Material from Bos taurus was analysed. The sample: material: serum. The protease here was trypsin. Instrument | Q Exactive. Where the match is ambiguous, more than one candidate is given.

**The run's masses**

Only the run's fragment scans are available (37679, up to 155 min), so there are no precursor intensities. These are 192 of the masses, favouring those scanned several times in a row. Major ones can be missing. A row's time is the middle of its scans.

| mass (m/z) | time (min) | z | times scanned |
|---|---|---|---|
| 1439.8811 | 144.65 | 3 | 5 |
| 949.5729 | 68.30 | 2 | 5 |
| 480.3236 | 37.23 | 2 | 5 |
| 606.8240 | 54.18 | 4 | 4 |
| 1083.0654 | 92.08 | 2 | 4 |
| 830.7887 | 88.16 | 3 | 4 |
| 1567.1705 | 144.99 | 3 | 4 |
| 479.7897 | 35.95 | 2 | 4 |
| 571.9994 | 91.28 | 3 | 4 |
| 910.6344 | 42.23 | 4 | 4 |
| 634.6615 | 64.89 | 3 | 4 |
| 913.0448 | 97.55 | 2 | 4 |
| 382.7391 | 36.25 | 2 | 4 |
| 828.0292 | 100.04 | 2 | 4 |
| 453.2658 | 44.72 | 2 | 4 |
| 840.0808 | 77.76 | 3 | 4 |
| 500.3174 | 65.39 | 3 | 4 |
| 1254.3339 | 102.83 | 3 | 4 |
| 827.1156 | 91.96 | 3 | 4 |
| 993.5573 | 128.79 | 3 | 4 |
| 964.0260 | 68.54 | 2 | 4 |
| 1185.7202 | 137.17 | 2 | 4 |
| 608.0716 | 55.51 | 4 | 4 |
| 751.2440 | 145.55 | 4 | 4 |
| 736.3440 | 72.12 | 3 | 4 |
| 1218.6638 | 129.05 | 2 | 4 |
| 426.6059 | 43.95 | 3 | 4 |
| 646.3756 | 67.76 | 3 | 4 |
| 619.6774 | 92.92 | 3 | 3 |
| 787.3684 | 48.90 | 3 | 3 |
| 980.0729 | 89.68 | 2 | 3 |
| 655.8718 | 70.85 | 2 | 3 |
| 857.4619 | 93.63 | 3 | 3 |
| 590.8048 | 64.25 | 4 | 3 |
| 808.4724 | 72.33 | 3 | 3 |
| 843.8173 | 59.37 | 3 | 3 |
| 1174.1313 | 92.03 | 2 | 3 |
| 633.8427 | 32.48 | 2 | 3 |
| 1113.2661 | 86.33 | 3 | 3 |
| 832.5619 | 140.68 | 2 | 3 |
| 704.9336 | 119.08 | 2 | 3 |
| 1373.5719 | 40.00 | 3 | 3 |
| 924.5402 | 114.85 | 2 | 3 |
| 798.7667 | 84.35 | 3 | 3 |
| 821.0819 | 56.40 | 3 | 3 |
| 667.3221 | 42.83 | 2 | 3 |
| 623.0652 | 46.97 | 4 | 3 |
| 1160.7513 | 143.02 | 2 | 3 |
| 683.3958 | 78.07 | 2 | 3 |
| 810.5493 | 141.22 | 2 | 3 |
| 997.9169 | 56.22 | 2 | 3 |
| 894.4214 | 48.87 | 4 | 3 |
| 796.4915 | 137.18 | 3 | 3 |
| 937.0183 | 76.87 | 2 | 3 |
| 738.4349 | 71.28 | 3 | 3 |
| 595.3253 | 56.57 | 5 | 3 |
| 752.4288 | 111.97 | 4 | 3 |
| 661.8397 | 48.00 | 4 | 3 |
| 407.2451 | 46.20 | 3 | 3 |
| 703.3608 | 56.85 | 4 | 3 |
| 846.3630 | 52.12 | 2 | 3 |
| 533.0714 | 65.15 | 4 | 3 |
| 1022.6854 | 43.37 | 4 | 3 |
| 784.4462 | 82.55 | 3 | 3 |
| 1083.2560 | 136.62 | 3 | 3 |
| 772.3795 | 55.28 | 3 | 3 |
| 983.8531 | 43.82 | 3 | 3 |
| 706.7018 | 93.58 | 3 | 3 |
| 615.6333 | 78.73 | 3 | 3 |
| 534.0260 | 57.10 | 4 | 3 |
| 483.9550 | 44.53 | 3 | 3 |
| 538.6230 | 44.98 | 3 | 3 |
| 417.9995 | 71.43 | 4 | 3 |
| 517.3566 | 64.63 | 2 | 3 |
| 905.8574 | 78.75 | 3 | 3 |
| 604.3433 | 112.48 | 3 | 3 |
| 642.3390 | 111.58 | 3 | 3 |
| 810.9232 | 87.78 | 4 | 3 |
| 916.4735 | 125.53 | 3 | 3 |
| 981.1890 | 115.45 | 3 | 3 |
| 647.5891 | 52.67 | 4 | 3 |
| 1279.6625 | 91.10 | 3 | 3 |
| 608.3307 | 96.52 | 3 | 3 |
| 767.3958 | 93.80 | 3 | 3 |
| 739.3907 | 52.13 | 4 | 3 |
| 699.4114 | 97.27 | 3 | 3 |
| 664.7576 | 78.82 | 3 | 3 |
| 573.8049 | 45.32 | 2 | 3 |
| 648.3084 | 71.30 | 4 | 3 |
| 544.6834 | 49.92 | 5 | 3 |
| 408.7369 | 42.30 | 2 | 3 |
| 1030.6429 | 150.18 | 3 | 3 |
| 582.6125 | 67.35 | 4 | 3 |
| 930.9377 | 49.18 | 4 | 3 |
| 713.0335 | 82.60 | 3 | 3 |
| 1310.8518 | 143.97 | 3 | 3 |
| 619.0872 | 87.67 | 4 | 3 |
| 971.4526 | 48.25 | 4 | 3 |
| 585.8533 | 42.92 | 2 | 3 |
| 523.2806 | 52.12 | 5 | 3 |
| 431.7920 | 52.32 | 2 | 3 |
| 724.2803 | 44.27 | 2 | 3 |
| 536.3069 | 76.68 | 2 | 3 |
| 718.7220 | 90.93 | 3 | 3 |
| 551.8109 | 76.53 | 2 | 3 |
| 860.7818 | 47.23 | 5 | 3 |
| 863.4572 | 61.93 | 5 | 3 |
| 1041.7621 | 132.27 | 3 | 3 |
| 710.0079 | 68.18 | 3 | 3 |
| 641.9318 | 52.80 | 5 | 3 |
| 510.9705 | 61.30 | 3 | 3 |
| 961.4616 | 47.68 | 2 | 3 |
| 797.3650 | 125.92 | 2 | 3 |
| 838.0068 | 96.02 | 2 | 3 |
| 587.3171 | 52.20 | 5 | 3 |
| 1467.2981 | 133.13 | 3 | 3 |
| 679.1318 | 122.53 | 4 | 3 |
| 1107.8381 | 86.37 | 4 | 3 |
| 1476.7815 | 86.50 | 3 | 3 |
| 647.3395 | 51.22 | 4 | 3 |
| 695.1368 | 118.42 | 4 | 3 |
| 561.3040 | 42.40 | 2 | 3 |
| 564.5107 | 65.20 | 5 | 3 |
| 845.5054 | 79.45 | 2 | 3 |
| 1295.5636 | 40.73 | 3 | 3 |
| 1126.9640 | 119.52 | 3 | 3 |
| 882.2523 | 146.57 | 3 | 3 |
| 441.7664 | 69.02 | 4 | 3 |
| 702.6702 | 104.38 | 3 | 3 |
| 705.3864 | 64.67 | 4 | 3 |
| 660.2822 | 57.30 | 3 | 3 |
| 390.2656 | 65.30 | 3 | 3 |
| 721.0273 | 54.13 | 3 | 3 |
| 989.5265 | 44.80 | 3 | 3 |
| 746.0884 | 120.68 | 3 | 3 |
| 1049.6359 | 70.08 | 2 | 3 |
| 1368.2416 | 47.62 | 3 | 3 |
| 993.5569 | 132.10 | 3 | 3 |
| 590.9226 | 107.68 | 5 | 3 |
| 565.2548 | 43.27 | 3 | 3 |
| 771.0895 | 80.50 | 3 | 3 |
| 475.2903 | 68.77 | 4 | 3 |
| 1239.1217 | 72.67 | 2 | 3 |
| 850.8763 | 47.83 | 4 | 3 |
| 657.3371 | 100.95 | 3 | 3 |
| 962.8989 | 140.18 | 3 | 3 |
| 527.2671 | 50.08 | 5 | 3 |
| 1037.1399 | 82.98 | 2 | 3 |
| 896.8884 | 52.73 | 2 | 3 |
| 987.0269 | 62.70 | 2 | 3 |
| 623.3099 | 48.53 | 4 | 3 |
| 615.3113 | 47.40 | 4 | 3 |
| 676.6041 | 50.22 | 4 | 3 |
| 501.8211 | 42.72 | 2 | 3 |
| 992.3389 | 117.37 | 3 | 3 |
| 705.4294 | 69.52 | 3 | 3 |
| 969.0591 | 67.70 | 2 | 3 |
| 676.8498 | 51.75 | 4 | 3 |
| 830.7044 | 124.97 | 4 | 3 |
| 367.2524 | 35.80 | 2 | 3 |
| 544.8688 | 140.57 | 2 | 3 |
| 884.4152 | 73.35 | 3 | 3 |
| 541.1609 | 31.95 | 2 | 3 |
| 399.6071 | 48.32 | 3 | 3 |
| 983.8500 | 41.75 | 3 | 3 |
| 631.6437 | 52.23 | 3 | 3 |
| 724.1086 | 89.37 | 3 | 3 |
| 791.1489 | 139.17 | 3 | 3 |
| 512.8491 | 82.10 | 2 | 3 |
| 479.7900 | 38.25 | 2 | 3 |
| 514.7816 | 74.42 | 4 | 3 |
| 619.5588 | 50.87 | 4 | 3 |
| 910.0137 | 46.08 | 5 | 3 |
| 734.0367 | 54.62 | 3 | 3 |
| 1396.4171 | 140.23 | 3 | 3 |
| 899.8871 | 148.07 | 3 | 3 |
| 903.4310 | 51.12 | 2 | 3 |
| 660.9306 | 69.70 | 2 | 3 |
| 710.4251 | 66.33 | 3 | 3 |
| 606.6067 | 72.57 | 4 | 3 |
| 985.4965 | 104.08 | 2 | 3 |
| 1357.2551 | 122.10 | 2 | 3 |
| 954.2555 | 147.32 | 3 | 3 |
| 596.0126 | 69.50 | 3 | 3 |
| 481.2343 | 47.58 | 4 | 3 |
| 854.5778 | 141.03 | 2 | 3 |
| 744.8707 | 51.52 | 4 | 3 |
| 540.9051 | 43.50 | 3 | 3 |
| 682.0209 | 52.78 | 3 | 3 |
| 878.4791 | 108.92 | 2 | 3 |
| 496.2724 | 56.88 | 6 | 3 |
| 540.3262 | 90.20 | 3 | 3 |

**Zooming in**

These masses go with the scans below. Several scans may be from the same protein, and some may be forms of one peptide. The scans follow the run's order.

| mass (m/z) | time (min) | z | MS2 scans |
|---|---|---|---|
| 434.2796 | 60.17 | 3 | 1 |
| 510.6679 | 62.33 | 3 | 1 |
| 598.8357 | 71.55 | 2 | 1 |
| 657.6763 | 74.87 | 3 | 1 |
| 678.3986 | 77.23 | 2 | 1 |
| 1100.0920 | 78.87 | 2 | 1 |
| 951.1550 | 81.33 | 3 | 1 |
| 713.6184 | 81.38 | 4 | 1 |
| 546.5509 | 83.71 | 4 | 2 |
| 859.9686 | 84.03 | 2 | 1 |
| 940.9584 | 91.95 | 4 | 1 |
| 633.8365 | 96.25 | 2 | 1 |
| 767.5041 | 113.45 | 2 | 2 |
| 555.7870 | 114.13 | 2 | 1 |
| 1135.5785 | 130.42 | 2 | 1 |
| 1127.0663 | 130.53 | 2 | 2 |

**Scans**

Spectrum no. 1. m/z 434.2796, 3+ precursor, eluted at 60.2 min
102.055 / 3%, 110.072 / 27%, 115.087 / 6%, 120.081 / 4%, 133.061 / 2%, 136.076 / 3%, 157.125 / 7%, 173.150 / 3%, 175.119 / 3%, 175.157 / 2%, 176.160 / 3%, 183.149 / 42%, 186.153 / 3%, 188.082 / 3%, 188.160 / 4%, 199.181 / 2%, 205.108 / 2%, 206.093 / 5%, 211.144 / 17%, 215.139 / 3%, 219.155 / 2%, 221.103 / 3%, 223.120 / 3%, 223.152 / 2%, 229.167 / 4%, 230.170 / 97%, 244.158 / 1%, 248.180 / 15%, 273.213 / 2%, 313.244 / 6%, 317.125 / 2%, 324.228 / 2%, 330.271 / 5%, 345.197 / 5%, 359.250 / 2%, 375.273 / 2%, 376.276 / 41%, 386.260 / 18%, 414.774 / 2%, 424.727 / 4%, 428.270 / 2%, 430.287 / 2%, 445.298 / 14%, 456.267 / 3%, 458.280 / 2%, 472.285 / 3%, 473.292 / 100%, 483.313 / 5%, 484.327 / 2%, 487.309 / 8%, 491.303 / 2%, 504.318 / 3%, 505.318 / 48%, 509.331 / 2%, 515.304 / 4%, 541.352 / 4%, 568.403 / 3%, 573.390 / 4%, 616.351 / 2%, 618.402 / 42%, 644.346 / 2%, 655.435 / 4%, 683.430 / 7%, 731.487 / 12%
First choice: DK(tmt)LPLEK(tmt) [likely, 75%]; or DK(tmt)PLLEK(tmt) [long shot, 10%]; or something else [long shot, 15%]
Two adjacent residues could be the other way round.
Protein: Histone acetyltransferase (KAT2B, A0A3Q1MLT2), if the peptide is right
Marked peaks (best match): imm. E 102.055 | LP-CO internal 183.149 | LP internal 211.144 | whole tag 230.170 | y2-H2O^2+ 244.158 | LPL internal 324.228 | y1-NH3 359.250 | y1 376.276 | y5^2+ 414.774 | a2 445.298 | b2-NH3 456.267 | b2 473.292 | y2-H2O 487.309 | y2 505.318 | K(tmt)LP internal 568.403 | y3 618.402 | a4 655.435 | b4 683.430

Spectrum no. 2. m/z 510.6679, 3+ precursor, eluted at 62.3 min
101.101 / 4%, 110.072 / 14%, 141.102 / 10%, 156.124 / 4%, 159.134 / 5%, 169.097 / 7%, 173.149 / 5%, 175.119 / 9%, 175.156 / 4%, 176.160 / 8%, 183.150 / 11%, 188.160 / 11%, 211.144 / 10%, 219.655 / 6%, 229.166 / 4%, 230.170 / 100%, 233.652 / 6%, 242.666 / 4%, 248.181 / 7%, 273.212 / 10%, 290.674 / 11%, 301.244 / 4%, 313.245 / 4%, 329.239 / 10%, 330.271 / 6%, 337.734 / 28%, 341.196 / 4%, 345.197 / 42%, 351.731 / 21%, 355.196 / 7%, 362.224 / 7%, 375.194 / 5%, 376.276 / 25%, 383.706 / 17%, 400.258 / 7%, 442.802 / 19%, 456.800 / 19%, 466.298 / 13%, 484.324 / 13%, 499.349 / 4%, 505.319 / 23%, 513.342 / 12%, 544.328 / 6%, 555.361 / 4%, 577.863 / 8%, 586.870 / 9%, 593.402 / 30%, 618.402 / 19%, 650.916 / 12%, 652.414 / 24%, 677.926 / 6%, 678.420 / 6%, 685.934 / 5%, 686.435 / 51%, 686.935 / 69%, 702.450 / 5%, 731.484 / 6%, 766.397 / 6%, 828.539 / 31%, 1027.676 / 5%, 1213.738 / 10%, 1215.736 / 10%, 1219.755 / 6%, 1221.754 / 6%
First choice: (tmt)-DK(tmt)PLLEK(tmt) [toss-up, 55%]; or (tmt)-DK(tmt)LPLEK(tmt) [long shot, 20%]; or something else [long shot, 25%]
Two adjacent residues could be the other way round.
Marked peaks (best match): whole tag 230.170 | b1 345.197 | b2^2+ 351.731 | y1 376.276 | b3^2+ 400.258 | b4^2+ 456.800 | y2 505.319 | b5^2+ 513.342 | b6^2+ 577.863 | y6^2+ 593.402 | y3 618.402 | b2 702.450 | y4 731.484 | y5 828.539

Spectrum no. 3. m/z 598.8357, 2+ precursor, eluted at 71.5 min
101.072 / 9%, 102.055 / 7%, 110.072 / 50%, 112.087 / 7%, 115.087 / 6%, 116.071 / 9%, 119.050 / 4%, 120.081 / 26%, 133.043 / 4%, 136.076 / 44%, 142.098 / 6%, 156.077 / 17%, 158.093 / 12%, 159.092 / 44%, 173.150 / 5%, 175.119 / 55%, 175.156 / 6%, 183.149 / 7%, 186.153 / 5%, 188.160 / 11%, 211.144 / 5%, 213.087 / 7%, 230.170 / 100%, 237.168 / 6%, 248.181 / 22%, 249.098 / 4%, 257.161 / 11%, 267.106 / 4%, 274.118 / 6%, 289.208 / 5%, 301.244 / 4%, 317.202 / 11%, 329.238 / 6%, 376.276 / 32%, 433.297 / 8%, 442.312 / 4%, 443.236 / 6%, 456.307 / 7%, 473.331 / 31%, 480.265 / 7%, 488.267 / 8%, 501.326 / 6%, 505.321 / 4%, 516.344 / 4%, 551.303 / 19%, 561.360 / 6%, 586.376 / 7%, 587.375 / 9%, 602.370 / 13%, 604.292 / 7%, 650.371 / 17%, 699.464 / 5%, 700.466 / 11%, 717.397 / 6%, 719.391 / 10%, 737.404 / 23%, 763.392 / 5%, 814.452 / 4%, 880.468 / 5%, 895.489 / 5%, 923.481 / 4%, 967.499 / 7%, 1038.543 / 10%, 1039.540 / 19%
First choice: (tmt)-SYAVSWVR [near certain, 99%]
Protein: Ig-like domain-containing protein (LOC104968484, G3N188)
Marked peaks: imm. R-NH3 112.087 | imm. Y 136.076 | y1-NH3 158.093 | imm. W 159.092 | y1 175.119 | whole tag 230.170 | y2-NH3 257.161 | a1 289.208 | b1 317.202 | y3-NH3 443.236 | b2 480.265 | b3 551.303 | b4 650.371 | b5-H2O 719.391 | b5 737.404 | y7 880.468 | a6 895.489 | b6 923.481

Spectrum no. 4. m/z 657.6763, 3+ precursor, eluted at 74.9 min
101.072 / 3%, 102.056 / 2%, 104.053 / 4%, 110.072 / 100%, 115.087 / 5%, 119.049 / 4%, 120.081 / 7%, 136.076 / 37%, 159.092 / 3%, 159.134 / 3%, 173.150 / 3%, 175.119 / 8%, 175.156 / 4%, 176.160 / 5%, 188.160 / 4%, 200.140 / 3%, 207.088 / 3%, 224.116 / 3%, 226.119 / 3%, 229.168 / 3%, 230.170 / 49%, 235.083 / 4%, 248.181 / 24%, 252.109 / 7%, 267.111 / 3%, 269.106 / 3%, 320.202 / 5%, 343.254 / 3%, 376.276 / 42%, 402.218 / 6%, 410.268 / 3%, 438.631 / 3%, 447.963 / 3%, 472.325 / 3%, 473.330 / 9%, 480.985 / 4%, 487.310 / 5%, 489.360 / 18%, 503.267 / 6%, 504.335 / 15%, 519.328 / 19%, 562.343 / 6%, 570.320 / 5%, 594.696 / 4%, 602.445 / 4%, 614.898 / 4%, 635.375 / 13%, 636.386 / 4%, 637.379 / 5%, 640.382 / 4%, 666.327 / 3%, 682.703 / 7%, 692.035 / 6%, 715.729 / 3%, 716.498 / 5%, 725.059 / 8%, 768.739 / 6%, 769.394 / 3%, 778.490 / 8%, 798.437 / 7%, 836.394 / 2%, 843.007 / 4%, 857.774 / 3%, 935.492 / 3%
First choice: unassigned

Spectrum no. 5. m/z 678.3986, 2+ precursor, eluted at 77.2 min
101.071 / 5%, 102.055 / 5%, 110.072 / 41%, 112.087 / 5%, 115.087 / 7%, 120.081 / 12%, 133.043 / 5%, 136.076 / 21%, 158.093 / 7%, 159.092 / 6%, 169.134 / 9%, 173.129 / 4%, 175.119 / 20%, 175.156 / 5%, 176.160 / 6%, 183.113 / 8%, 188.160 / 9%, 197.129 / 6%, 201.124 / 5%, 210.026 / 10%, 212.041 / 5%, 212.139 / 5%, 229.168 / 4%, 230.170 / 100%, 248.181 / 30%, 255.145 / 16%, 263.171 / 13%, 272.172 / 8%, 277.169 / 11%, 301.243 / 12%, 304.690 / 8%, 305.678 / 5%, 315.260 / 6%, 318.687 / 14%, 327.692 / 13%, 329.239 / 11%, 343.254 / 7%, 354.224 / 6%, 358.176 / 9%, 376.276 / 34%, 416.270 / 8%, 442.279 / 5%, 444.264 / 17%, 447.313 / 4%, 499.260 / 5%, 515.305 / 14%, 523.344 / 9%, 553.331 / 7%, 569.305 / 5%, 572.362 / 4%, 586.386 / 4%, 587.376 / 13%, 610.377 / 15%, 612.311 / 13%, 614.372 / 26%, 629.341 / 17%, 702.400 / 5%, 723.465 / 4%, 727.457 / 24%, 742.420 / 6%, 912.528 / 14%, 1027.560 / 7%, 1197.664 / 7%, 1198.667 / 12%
First choice: (tmt)-VDAVIPPYPR [near certain, 99%]
Protein: Vitronectin (VTN, Q3ZBS7)
Marked peaks: imm. R-NH3 112.087 | imm. Y 136.076 | y1-NH3 158.093 | y1 175.119 | whole tag 230.170 | y2-NH3 255.145 | y2 272.172 | a1 301.243 | b1 329.239 | PPY internal 358.176 | a2 416.270 | b2 444.264 | b3 515.305 | y5-NH3 612.311 | b4 614.372 | y5 629.341 | b5 727.457 | y6 742.420 | y8 912.528 | y9 1027.560

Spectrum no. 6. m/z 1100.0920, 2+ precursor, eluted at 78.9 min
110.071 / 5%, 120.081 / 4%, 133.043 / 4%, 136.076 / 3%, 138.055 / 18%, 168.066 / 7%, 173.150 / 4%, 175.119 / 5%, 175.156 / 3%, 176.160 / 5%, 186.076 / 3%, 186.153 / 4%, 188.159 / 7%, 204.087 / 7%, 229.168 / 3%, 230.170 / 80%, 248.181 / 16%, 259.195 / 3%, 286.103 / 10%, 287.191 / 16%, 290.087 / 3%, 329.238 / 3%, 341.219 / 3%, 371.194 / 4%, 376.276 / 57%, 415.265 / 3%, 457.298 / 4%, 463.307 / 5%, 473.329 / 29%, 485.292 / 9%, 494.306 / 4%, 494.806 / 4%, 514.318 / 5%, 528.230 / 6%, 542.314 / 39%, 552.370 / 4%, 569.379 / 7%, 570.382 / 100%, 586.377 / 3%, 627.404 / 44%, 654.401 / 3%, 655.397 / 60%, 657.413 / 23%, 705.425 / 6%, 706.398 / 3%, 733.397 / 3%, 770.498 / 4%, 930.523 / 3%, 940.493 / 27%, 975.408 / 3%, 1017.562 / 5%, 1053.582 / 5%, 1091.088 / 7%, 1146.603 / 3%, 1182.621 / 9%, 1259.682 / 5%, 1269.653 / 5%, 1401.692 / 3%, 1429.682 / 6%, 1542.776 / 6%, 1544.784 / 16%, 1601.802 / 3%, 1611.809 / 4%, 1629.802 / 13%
First choice: (tmt)-GPTGIP(ox)GDIESC(cam)LSPPK(tmt) [likely, 70%]; or something else [long shot, 30%]
Protein: Protein HP-25 homolog 2 (Q2KIU3), if the peptide is right
Marked peaks: imm. C(cam) 133.043 | whole tag 230.170 | a1 259.195 | P(ox)GD internal 286.103 | b1 287.191 | y1 376.276 | a3 457.298 | y2 473.329 | b3 485.292 | a4 514.318 | P(ox)GDIE internal 528.230 | b4 542.314 | y3-H2O 552.370 | y3 570.382 | a5 627.404 | b5 655.397 | y4 657.413 | y5 770.498 | y6 930.523 | b8 940.493 | y7 1017.562 | b9 1053.582 | precursor-H2O^2+ 1091.088 | y8 1146.603 | b10 1182.621 | y9 1259.682 | b11 1269.653 | a12 1401.692 | b12 1429.682 | b13 1542.776 | y12 1544.784 | a14 1601.802 | b14 1629.802

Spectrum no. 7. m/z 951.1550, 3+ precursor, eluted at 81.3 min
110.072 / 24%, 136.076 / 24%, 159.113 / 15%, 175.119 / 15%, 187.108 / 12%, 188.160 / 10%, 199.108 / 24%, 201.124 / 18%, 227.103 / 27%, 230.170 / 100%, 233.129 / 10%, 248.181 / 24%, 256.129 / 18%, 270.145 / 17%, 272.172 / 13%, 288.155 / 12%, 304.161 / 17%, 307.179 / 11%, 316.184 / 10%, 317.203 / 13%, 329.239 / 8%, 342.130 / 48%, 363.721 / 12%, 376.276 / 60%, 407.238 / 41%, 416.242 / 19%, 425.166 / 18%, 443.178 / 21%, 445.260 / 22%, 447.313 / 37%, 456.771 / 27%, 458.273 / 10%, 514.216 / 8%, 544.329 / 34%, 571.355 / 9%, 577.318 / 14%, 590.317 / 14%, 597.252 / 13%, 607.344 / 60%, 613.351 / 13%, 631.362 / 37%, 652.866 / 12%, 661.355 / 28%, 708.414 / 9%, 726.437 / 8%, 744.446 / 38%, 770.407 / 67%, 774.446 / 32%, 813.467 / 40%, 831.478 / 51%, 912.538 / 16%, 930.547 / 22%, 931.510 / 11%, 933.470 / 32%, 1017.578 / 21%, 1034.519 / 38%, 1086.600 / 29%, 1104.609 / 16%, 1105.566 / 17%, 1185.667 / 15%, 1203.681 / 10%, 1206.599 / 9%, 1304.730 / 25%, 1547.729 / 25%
First choice: (tmt)-SQVSLSVSSVTPEDTATYYC(cam)AK(tmt) [near certain, 99%]
Protein: Ig-like domain-containing protein (LOC104968484, G3N188)
Marked peaks: imm. Y 136.076 | VS-CO internal 159.113 | VS internal 187.108 | TP internal 199.108 | SL internal 201.124 | PE internal 227.103 | whole tag 230.170 | SLS-H2O internal 270.145 | SLS internal 288.155 | b1 317.203 | PED internal 342.130 | y1 376.276 | TPED internal 443.178 | b2 445.260 | y2 447.313 | PEDTA internal 514.216 | b3 544.329 | y3-NH3 590.317 | y3 607.344 | b4-H2O 613.351 | b4 631.362 | b5-H2O 726.437 | b5 744.446 | y4 770.407 | b6-H2O 813.467 | b6 831.478 | b7-H2O 912.538 | b7 930.547 | y5 933.470 | b8 1017.578 | y6 1034.519 | b9-H2O 1086.600 | b9 1104.609 | b10-H2O 1185.667 | b10 1203.681 | y8 1206.599 | b11 1304.730 | y11 1547.729

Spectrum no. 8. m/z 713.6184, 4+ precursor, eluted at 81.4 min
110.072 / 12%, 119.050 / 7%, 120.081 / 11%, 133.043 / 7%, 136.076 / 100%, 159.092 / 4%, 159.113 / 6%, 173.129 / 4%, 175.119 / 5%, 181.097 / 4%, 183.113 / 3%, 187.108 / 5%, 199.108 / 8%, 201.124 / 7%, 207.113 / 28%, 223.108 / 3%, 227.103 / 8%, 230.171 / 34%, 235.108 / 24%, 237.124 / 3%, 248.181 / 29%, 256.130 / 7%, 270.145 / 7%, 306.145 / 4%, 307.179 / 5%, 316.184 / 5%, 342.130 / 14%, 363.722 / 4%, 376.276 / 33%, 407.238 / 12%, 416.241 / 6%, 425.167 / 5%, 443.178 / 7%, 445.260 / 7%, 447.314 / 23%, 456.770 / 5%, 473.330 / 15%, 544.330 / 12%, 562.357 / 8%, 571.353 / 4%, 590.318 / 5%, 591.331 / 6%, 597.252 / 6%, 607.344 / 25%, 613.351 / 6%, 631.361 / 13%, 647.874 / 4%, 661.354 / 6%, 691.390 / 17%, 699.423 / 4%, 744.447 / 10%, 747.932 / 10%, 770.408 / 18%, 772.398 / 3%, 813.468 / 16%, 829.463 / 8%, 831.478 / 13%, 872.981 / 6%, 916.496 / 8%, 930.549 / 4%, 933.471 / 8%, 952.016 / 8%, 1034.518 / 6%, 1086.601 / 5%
The same neutral mass as scan 7, at another charge and at about the same time. Recurring here: that scan's b6, b7, y1, y2, y3, y4, y5 and y6.
First choice: (tmt)-SQVSLSVSSVTPEDTATYYC(cam)AK(tmt) [near certain, 99%]
Protein: Ig-like domain-containing protein (LOC104968484, G3N188)
Marked peaks: imm. C(cam) 133.043 | imm. Y 136.076 | VS-CO internal 159.113 | SL-CO internal 173.129 | TP-H2O internal 181.097 | SL-H2O internal 183.113 | VS internal 187.108 | TP internal 199.108 | SL internal 201.124 | PE internal 227.103 | whole tag 230.171 | PED internal 342.130 | y1 376.276 | TPED internal 443.178 | b2 445.260 | y2 447.314 | b3 544.330 | y3-NH3 590.318 | y3 607.344 | b4-H2O 613.351 | b4 631.361 | b5 744.447 | y4 770.408 | b6-H2O 813.468 | b6 831.478 | b7 930.549 | y5 933.471 | y6 1034.518 | b9-H2O 1086.601

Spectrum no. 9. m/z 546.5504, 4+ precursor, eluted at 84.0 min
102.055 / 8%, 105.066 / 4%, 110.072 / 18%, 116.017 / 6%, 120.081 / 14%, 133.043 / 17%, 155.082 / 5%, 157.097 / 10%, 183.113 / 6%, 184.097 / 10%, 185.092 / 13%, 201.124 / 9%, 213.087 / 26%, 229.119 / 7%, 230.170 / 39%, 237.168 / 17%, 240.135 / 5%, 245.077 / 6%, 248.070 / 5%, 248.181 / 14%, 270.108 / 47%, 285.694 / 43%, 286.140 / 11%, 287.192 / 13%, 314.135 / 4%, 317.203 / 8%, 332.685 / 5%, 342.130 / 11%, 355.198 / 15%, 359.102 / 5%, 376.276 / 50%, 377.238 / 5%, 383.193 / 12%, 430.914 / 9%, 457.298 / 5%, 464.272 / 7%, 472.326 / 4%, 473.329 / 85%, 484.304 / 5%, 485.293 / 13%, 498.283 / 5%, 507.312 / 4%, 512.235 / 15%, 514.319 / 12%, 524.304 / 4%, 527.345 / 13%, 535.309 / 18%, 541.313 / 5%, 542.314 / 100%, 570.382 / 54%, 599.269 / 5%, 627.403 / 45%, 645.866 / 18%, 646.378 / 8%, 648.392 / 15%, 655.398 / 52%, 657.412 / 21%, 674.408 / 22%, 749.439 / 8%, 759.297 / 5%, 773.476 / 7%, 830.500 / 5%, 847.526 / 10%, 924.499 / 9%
First choice: (tmt)-GPTGIPGDIESC(cam)LSPPK(tmt) [near certain, 99%]
Protein: Protein HP-25 homolog 2 (Q2KIU3)
Marked peaks: imm. E 102.055 | imm. C(cam) 133.043 | PG internal 155.082 | SP-CO internal 157.097 | LS-H2O internal 183.113 | SP internal 185.092 | LS internal 201.124 | DI internal 229.119 | whole tag 230.170 | y2^2+ 237.168 | SC(cam) internal 248.070 | PGD internal 270.108 | y3^2+ 285.694 | GDI internal 286.140 | b1 287.192 | y1 376.276 | y5-NH3^2+ 377.238 | IPGD internal 383.193 | a3 457.298 | y2 473.329 | b3 485.293 | PGDIE internal 512.235 | a4 514.319 | b4-H2O 524.304 | b4 542.314 | y3 570.382 | PGDIES internal 599.269 | a5 627.403 | b5 655.398 | y4 657.412 | b8 924.499

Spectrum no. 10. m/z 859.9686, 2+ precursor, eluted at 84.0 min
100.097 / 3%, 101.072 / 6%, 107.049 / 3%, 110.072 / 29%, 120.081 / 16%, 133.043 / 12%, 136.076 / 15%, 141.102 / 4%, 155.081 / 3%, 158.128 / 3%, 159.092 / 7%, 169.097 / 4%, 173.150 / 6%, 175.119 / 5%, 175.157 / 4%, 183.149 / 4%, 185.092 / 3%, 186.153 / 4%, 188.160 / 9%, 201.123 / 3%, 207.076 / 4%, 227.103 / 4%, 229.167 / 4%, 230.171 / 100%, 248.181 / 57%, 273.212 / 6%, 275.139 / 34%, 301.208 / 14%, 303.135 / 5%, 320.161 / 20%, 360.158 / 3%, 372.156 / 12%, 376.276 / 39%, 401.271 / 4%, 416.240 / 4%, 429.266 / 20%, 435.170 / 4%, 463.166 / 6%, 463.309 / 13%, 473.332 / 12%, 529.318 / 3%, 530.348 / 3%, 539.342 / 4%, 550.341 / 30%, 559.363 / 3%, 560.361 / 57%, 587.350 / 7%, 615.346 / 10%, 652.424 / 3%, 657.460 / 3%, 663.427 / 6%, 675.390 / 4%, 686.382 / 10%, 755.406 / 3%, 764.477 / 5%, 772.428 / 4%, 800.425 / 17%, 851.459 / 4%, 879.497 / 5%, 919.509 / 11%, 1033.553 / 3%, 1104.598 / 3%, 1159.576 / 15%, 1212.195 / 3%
First choice: (tmt)-AQWANPFDPSK(tmt) [near certain, 99%]
Protein: Thyroxine-binding globulin (SERPINA7, Q9TT36)
Marked peaks: imm. Q 101.072 | imm. F 120.081 | imm. W 159.092 | whole tag 230.171 | a1 273.212 | b1 301.208 | PFD internal 360.158 | y1 376.276 | a2 401.271 | b2 429.266 | y2 463.309 | y3 560.361 | a3 587.350 | b3 615.346 | y4 675.390 | b4 686.382 | a5 772.428 | b5 800.425 | precursor-NH3^2+ 851.459 | y6 919.509 | y7 1033.553 | y8 1104.598 | b8 1159.576

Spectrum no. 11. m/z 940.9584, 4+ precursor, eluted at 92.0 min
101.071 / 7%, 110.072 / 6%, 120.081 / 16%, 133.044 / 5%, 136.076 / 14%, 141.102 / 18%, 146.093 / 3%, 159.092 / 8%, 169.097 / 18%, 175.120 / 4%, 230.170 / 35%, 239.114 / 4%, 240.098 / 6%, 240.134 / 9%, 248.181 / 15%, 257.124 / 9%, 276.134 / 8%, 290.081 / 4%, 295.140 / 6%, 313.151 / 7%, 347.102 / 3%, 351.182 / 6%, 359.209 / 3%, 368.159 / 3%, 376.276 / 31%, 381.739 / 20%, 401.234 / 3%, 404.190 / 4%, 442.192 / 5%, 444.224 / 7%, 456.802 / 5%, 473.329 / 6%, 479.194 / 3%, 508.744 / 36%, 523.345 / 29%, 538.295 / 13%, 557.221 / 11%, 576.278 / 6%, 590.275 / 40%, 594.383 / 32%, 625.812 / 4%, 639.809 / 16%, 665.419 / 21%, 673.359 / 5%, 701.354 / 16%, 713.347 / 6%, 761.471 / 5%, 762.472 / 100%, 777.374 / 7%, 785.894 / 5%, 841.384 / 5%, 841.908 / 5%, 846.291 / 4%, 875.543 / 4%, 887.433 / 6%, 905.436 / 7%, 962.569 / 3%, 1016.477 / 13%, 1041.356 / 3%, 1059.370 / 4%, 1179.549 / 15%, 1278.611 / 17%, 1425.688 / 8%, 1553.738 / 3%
First choice: (tmt)-GNHYWEYVFQQQPSQEDC(cam)EGSSLPAAFK(tmt) [very likely, 90%]
Protein: Vitronectin (VTN, Q3ZBS7)
Marked peaks: imm. Q 101.071 | imm. H 110.072 | imm. F 120.081 | imm. C(cam) 133.044 | imm. Y 136.076 | PA-CO internal 141.102 | imm. W 159.092 | PA internal 169.097 | whole tag 230.170 | PAA internal 240.134 | QQ internal 257.124 | FQ internal 276.134 | C(cam)E internal 290.081 | QPS-H2O internal 295.140 | QPS internal 313.151 | C(cam)EG internal 347.102 | b4^2+ 351.182 | y1 376.276 | y5^2+ 381.739 | b2 401.234 | FQQ internal 404.190 | PSQE internal 442.192 | b5^2+ 444.224 | YWE internal 479.194 | b6^2+ 508.744 | y2 523.345 | b3 538.295 | PSQED internal 557.221 | b7^2+ 590.275 | y3 594.383 | b8^2+ 639.809 | y4 665.419 | a4 673.359 | b4 701.354 | b9^2+ 713.347 | y5 762.472 | b10^2+ 777.374 | b5 887.433 | b12^2+ 905.436 | b6 1016.477 | b7 1179.549 | b8 1278.611 | b9 1425.688 | b10 1553.738

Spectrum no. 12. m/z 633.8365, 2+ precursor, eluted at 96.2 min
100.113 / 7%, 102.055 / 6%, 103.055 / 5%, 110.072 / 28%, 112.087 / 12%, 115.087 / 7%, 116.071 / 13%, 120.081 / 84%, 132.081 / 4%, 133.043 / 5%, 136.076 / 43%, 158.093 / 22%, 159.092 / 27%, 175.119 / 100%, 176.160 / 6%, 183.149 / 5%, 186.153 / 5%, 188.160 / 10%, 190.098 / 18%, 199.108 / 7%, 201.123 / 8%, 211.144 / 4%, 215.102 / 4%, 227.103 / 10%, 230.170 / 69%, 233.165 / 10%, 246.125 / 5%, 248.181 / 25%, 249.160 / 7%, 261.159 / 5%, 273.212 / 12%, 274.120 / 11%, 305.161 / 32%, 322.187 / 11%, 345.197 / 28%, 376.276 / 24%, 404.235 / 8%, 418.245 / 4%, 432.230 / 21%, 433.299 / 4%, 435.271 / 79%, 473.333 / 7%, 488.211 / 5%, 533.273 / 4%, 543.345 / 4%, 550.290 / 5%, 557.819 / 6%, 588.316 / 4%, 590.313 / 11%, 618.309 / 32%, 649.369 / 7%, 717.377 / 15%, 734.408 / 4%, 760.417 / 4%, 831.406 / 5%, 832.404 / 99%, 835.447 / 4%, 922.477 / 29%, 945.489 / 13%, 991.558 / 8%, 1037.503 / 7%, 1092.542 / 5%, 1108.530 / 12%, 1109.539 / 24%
First choice: (tmt)-DSWVDIFR [near certain, 99%]
Protein: Vitronectin (VTN, Q3ZBS7)
Marked peaks: imm. R-NH3 112.087 | imm. F 120.081 | y1-NH3 158.093 | imm. W 159.092 | y1 175.119 | VD internal 215.102 | whole tag 230.170 | IF-CO internal 233.165 | SW-CO internal 246.125 | IF internal 261.159 | SW internal 274.120 | y2-NH3 305.161 | y2 322.187 | b1 345.197 | a2 404.235 | y3-NH3 418.245 | b2 432.230 | y3 435.271 | SWVD internal 488.211 | y4-NH3 533.273 | a3 590.313 | b3 618.309 | y5 649.369 | b4 717.377 | b5 832.404 | y6 835.447 | y7 922.477 | b6 945.489

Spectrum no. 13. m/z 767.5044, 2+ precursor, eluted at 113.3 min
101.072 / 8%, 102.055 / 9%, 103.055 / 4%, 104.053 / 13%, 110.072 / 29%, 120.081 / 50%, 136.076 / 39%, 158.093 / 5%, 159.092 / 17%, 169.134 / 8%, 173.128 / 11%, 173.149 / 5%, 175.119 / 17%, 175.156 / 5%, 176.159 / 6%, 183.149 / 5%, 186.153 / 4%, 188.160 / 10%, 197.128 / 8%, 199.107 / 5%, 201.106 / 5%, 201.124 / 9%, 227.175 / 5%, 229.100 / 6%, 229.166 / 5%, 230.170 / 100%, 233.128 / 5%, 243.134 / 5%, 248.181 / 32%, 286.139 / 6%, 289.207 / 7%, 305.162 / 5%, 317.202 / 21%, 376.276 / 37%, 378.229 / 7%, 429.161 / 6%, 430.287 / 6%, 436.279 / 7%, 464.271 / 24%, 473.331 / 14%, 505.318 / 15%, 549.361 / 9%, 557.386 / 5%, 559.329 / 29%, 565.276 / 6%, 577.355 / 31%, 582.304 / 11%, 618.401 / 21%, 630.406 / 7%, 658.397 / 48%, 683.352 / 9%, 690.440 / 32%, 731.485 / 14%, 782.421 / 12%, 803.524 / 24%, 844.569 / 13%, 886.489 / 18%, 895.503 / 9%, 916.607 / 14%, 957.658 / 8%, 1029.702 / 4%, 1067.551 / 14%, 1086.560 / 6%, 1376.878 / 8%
First choice: (tmt)-SFLLLILEK(tmt) [near certain, 99%]
Protein: Thyroxine-binding globulin (SERPINA7, Q9TT36)
Marked peaks: imm. E 102.055 | imm. F 120.081 | whole tag 230.170 | a1 289.207 | b1 317.202 | y1 376.276 | a2 436.279 | b2 464.271 | y2 505.318 | a3 549.361 | b3 577.355 | y3 618.401 | b4 690.440 | y4 731.485 | b5 803.524 | y5 844.569 | b6 916.607 | y6 957.658

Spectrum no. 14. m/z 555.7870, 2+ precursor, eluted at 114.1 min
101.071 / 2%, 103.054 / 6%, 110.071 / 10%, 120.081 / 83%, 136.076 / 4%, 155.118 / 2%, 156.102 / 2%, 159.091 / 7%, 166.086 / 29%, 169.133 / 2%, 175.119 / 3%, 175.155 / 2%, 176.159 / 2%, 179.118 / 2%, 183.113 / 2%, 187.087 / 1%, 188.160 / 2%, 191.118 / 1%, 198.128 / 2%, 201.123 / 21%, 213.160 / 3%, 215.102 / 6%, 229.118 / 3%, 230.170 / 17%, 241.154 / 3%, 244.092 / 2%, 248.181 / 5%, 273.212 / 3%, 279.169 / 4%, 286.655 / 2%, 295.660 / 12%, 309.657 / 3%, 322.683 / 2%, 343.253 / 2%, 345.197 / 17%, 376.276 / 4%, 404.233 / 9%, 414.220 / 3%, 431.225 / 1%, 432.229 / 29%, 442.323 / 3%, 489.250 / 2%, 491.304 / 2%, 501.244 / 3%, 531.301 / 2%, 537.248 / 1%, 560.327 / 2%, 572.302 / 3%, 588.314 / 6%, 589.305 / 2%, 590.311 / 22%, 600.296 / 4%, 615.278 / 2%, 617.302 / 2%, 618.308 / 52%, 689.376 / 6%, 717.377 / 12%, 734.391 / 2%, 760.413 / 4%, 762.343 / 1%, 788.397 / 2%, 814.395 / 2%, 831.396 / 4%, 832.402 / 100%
Against scan 12, this peptide measures about 156.10 Da lighter. The peaks in common include that scan's b1, b2, b3, b4 and b5. Shifted by that mass: that scan's y2 to 166.086 (y1 here), y3 to 279.169 (y2 here).
First choice: (tmt)-DSWVDIF [near certain, 98%]
Protein: Vitronectin (VTN, Q3ZBS7)
Marked peaks: imm. F 120.081 | imm. W 159.091 | y1 166.086 | DI-CO internal 201.123 | VD internal 215.102 | DI internal 229.118 | whole tag 230.170 | y2 279.169 | b1 345.197 | a2 404.233 | b2-H2O 414.220 | b2 432.229 | a3 590.311 | b3-H2O 600.296 | b3 618.308 | b4 717.377 | b5-H2O 814.395 | b5 832.402

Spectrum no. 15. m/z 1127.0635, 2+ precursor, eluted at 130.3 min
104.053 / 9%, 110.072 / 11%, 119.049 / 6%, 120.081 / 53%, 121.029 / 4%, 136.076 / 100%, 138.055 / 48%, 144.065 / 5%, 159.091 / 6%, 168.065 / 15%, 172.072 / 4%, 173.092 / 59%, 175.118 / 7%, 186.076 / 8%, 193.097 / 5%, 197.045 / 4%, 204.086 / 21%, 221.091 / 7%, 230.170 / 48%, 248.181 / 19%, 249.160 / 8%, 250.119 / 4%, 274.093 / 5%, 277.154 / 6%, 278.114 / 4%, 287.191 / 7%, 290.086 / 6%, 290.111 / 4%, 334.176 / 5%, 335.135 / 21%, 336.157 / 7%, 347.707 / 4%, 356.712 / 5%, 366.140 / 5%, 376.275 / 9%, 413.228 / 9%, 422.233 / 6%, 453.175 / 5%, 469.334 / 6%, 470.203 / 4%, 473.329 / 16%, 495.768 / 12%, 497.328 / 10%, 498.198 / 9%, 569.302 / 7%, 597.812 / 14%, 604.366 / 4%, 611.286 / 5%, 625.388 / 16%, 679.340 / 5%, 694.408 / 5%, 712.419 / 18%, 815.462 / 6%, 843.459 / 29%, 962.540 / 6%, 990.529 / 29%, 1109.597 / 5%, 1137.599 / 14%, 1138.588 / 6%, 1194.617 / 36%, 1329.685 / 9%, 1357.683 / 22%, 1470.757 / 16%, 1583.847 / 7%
First choice: (tmt)-GPIQSMFFGYLLYGNYPG [near certain, 99%]
Protein: Protein HP-25 homolog 2 (Q2KIU3)
Marked peaks: imm. M 104.053 | imm. F 120.081 | imm. Y 136.076 | GN internal 172.072 | y2 173.092 | GY-CO internal 193.097 | GY internal 221.091 | whole tag 230.170 | YL-CO internal 249.160 | NY-CO internal 250.119 | YL internal 277.154 | NY internal 278.114 | b1 287.191 | GYL internal 334.176 | YGN internal 335.135 | y3 336.157 | a3 469.334 | b3 497.328 | YGNY internal 498.198 | b4 625.388 | b5-H2O 694.408 | b5 712.419 | a6 815.462 | b6 843.459 | b7 990.529 | a8 1109.597 | b8 1137.599 | b9 1194.617 | a10 1329.685 | b10 1357.683 | b11 1470.757 | b12 1583.847

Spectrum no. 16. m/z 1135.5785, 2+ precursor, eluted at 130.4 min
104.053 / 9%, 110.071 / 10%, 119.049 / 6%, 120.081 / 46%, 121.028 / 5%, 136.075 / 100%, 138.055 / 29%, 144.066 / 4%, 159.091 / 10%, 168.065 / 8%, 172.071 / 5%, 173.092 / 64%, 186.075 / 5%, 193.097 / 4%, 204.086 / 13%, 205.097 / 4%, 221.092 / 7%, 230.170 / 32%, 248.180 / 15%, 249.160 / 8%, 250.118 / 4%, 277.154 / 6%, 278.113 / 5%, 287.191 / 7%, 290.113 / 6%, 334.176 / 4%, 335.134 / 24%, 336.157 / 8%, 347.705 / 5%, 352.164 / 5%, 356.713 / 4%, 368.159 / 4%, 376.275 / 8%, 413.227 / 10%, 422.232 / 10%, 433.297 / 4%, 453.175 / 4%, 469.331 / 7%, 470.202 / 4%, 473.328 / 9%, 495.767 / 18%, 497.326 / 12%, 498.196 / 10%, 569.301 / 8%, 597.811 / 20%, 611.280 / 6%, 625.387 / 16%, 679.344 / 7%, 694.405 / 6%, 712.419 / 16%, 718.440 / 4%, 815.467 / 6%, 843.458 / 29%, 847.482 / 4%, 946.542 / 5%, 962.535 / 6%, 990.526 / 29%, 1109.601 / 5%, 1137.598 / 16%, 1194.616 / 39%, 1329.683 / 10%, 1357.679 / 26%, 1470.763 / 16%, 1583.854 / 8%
First choice: (tmt)-GPIQSMFFGYLLYGNYP(ox)G as its M+1 isotope [long shot, 35%]; or something else [likely, 65%]
Protein: Protein HP-25 homolog 2 (Q2KIU3), if the peptide is right
Marked peaks: imm. M 104.053 | imm. F 120.081 | imm. Y 136.075 | GN internal 172.071 | GY-CO internal 193.097 | FG internal 205.097 | GY internal 221.092 | whole tag 230.170 | YL-CO internal 249.160 | NY-CO internal 250.118 | YL internal 277.154 | NY internal 278.113 | b1 287.191 | GYL internal 334.176 | YGN internal 335.134 | FFG internal 352.164 | FGY internal 368.159 | a3 469.331 | b3 497.326 | YGNY internal 498.196 | b4 625.387 | b5-H2O 694.405 | b5 712.419 | a6 815.467 | b6 843.458 | a7 962.535 | b7 990.526 | a8 1109.601 | b8 1137.598 | b9 1194.616 | a10 1329.683 | b10 1357.679 | b11 1470.763 | b12 1583.854

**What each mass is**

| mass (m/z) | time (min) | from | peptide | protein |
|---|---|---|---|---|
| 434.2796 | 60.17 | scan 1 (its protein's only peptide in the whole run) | DK(tmt)LPLEK(tmt) (uncertain) | KAT2B, if the peptide is right (rests on one peptide) |
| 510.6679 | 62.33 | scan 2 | (tmt)-DK(tmt)PLLEK(tmt) (uncertain) | - |
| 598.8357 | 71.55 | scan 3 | (tmt)-SYAVSWVR | Ig-like domain-containing protein (G3N188) |
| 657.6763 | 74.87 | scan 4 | unknown | - |
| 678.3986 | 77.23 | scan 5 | (tmt)-VDAVIPPYPR | VTN |
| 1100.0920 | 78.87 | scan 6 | (tmt)-GPTGIP(ox)GDIESC(cam)LSPPK(tmt) (uncertain) | Protein HP-25 homolog 2 (Q2KIU3), if the peptide is right |
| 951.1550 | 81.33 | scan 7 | (tmt)-SQVSLSVSSVTPEDTATYYC(cam)AK(tmt) | Ig-like domain-containing protein (G3N188) |
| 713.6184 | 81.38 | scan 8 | (tmt)-SQVSLSVSSVTPEDTATYYC(cam)AK(tmt) | Ig-like domain-containing protein (G3N188) |
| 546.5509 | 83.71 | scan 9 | (tmt)-GPTGIPGDIESC(cam)LSPPK(tmt) | Protein HP-25 homolog 2 (Q2KIU3) |
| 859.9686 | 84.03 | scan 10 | (tmt)-AQWANPFDPSK(tmt) | SERPINA7 |
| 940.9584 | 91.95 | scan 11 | (tmt)-GNHYWEYVFQQQPSQEDC(cam)EGSSLPAAFK(tmt) | VTN |
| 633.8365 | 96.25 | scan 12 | (tmt)-DSWVDIFR | VTN |
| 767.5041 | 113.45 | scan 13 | (tmt)-SFLLLILEK(tmt) | SERPINA7 |
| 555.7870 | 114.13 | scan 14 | (tmt)-DSWVDIF | VTN |
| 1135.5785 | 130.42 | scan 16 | (tmt)-GPIQSMFFGYLLYGNYP(ox)G as its M+1 isotope (only a guess) | Protein HP-25 homolog 2 (Q2KIU3), if the peptide is right |
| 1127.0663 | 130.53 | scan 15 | (tmt)-GPIQSMFFGYLLYGNYPG | Protein HP-25 homolog 2 (Q2KIU3) |

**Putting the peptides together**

- Scans 3, 7 and 8: 2 peptides of Ig-like domain-containing protein (LOC104968484, G3N188). These scans cover residues 50-57 and 95-116 of its 216 residues.
- Scans 5, 11, 12 and 14: 4 peptides of Vitronectin (VTN, Q3ZBS7). These scans cover residues 272-299, 307-314 and 452-461 of its 476 residues.
- Scans 9 and 15: 2 peptides of Protein HP-25 homolog 2 (Q2KIU3). These scans cover residues 70-86 and 198-215 of its 215 residues. Scans 6 and 16 may belong here too.
- Scans 10 and 13: 2 peptides of Thyroxine-binding globulin (SERPINA7, Q9TT36). These scans cover residues 206-216 and 386-394 of its 411 residues.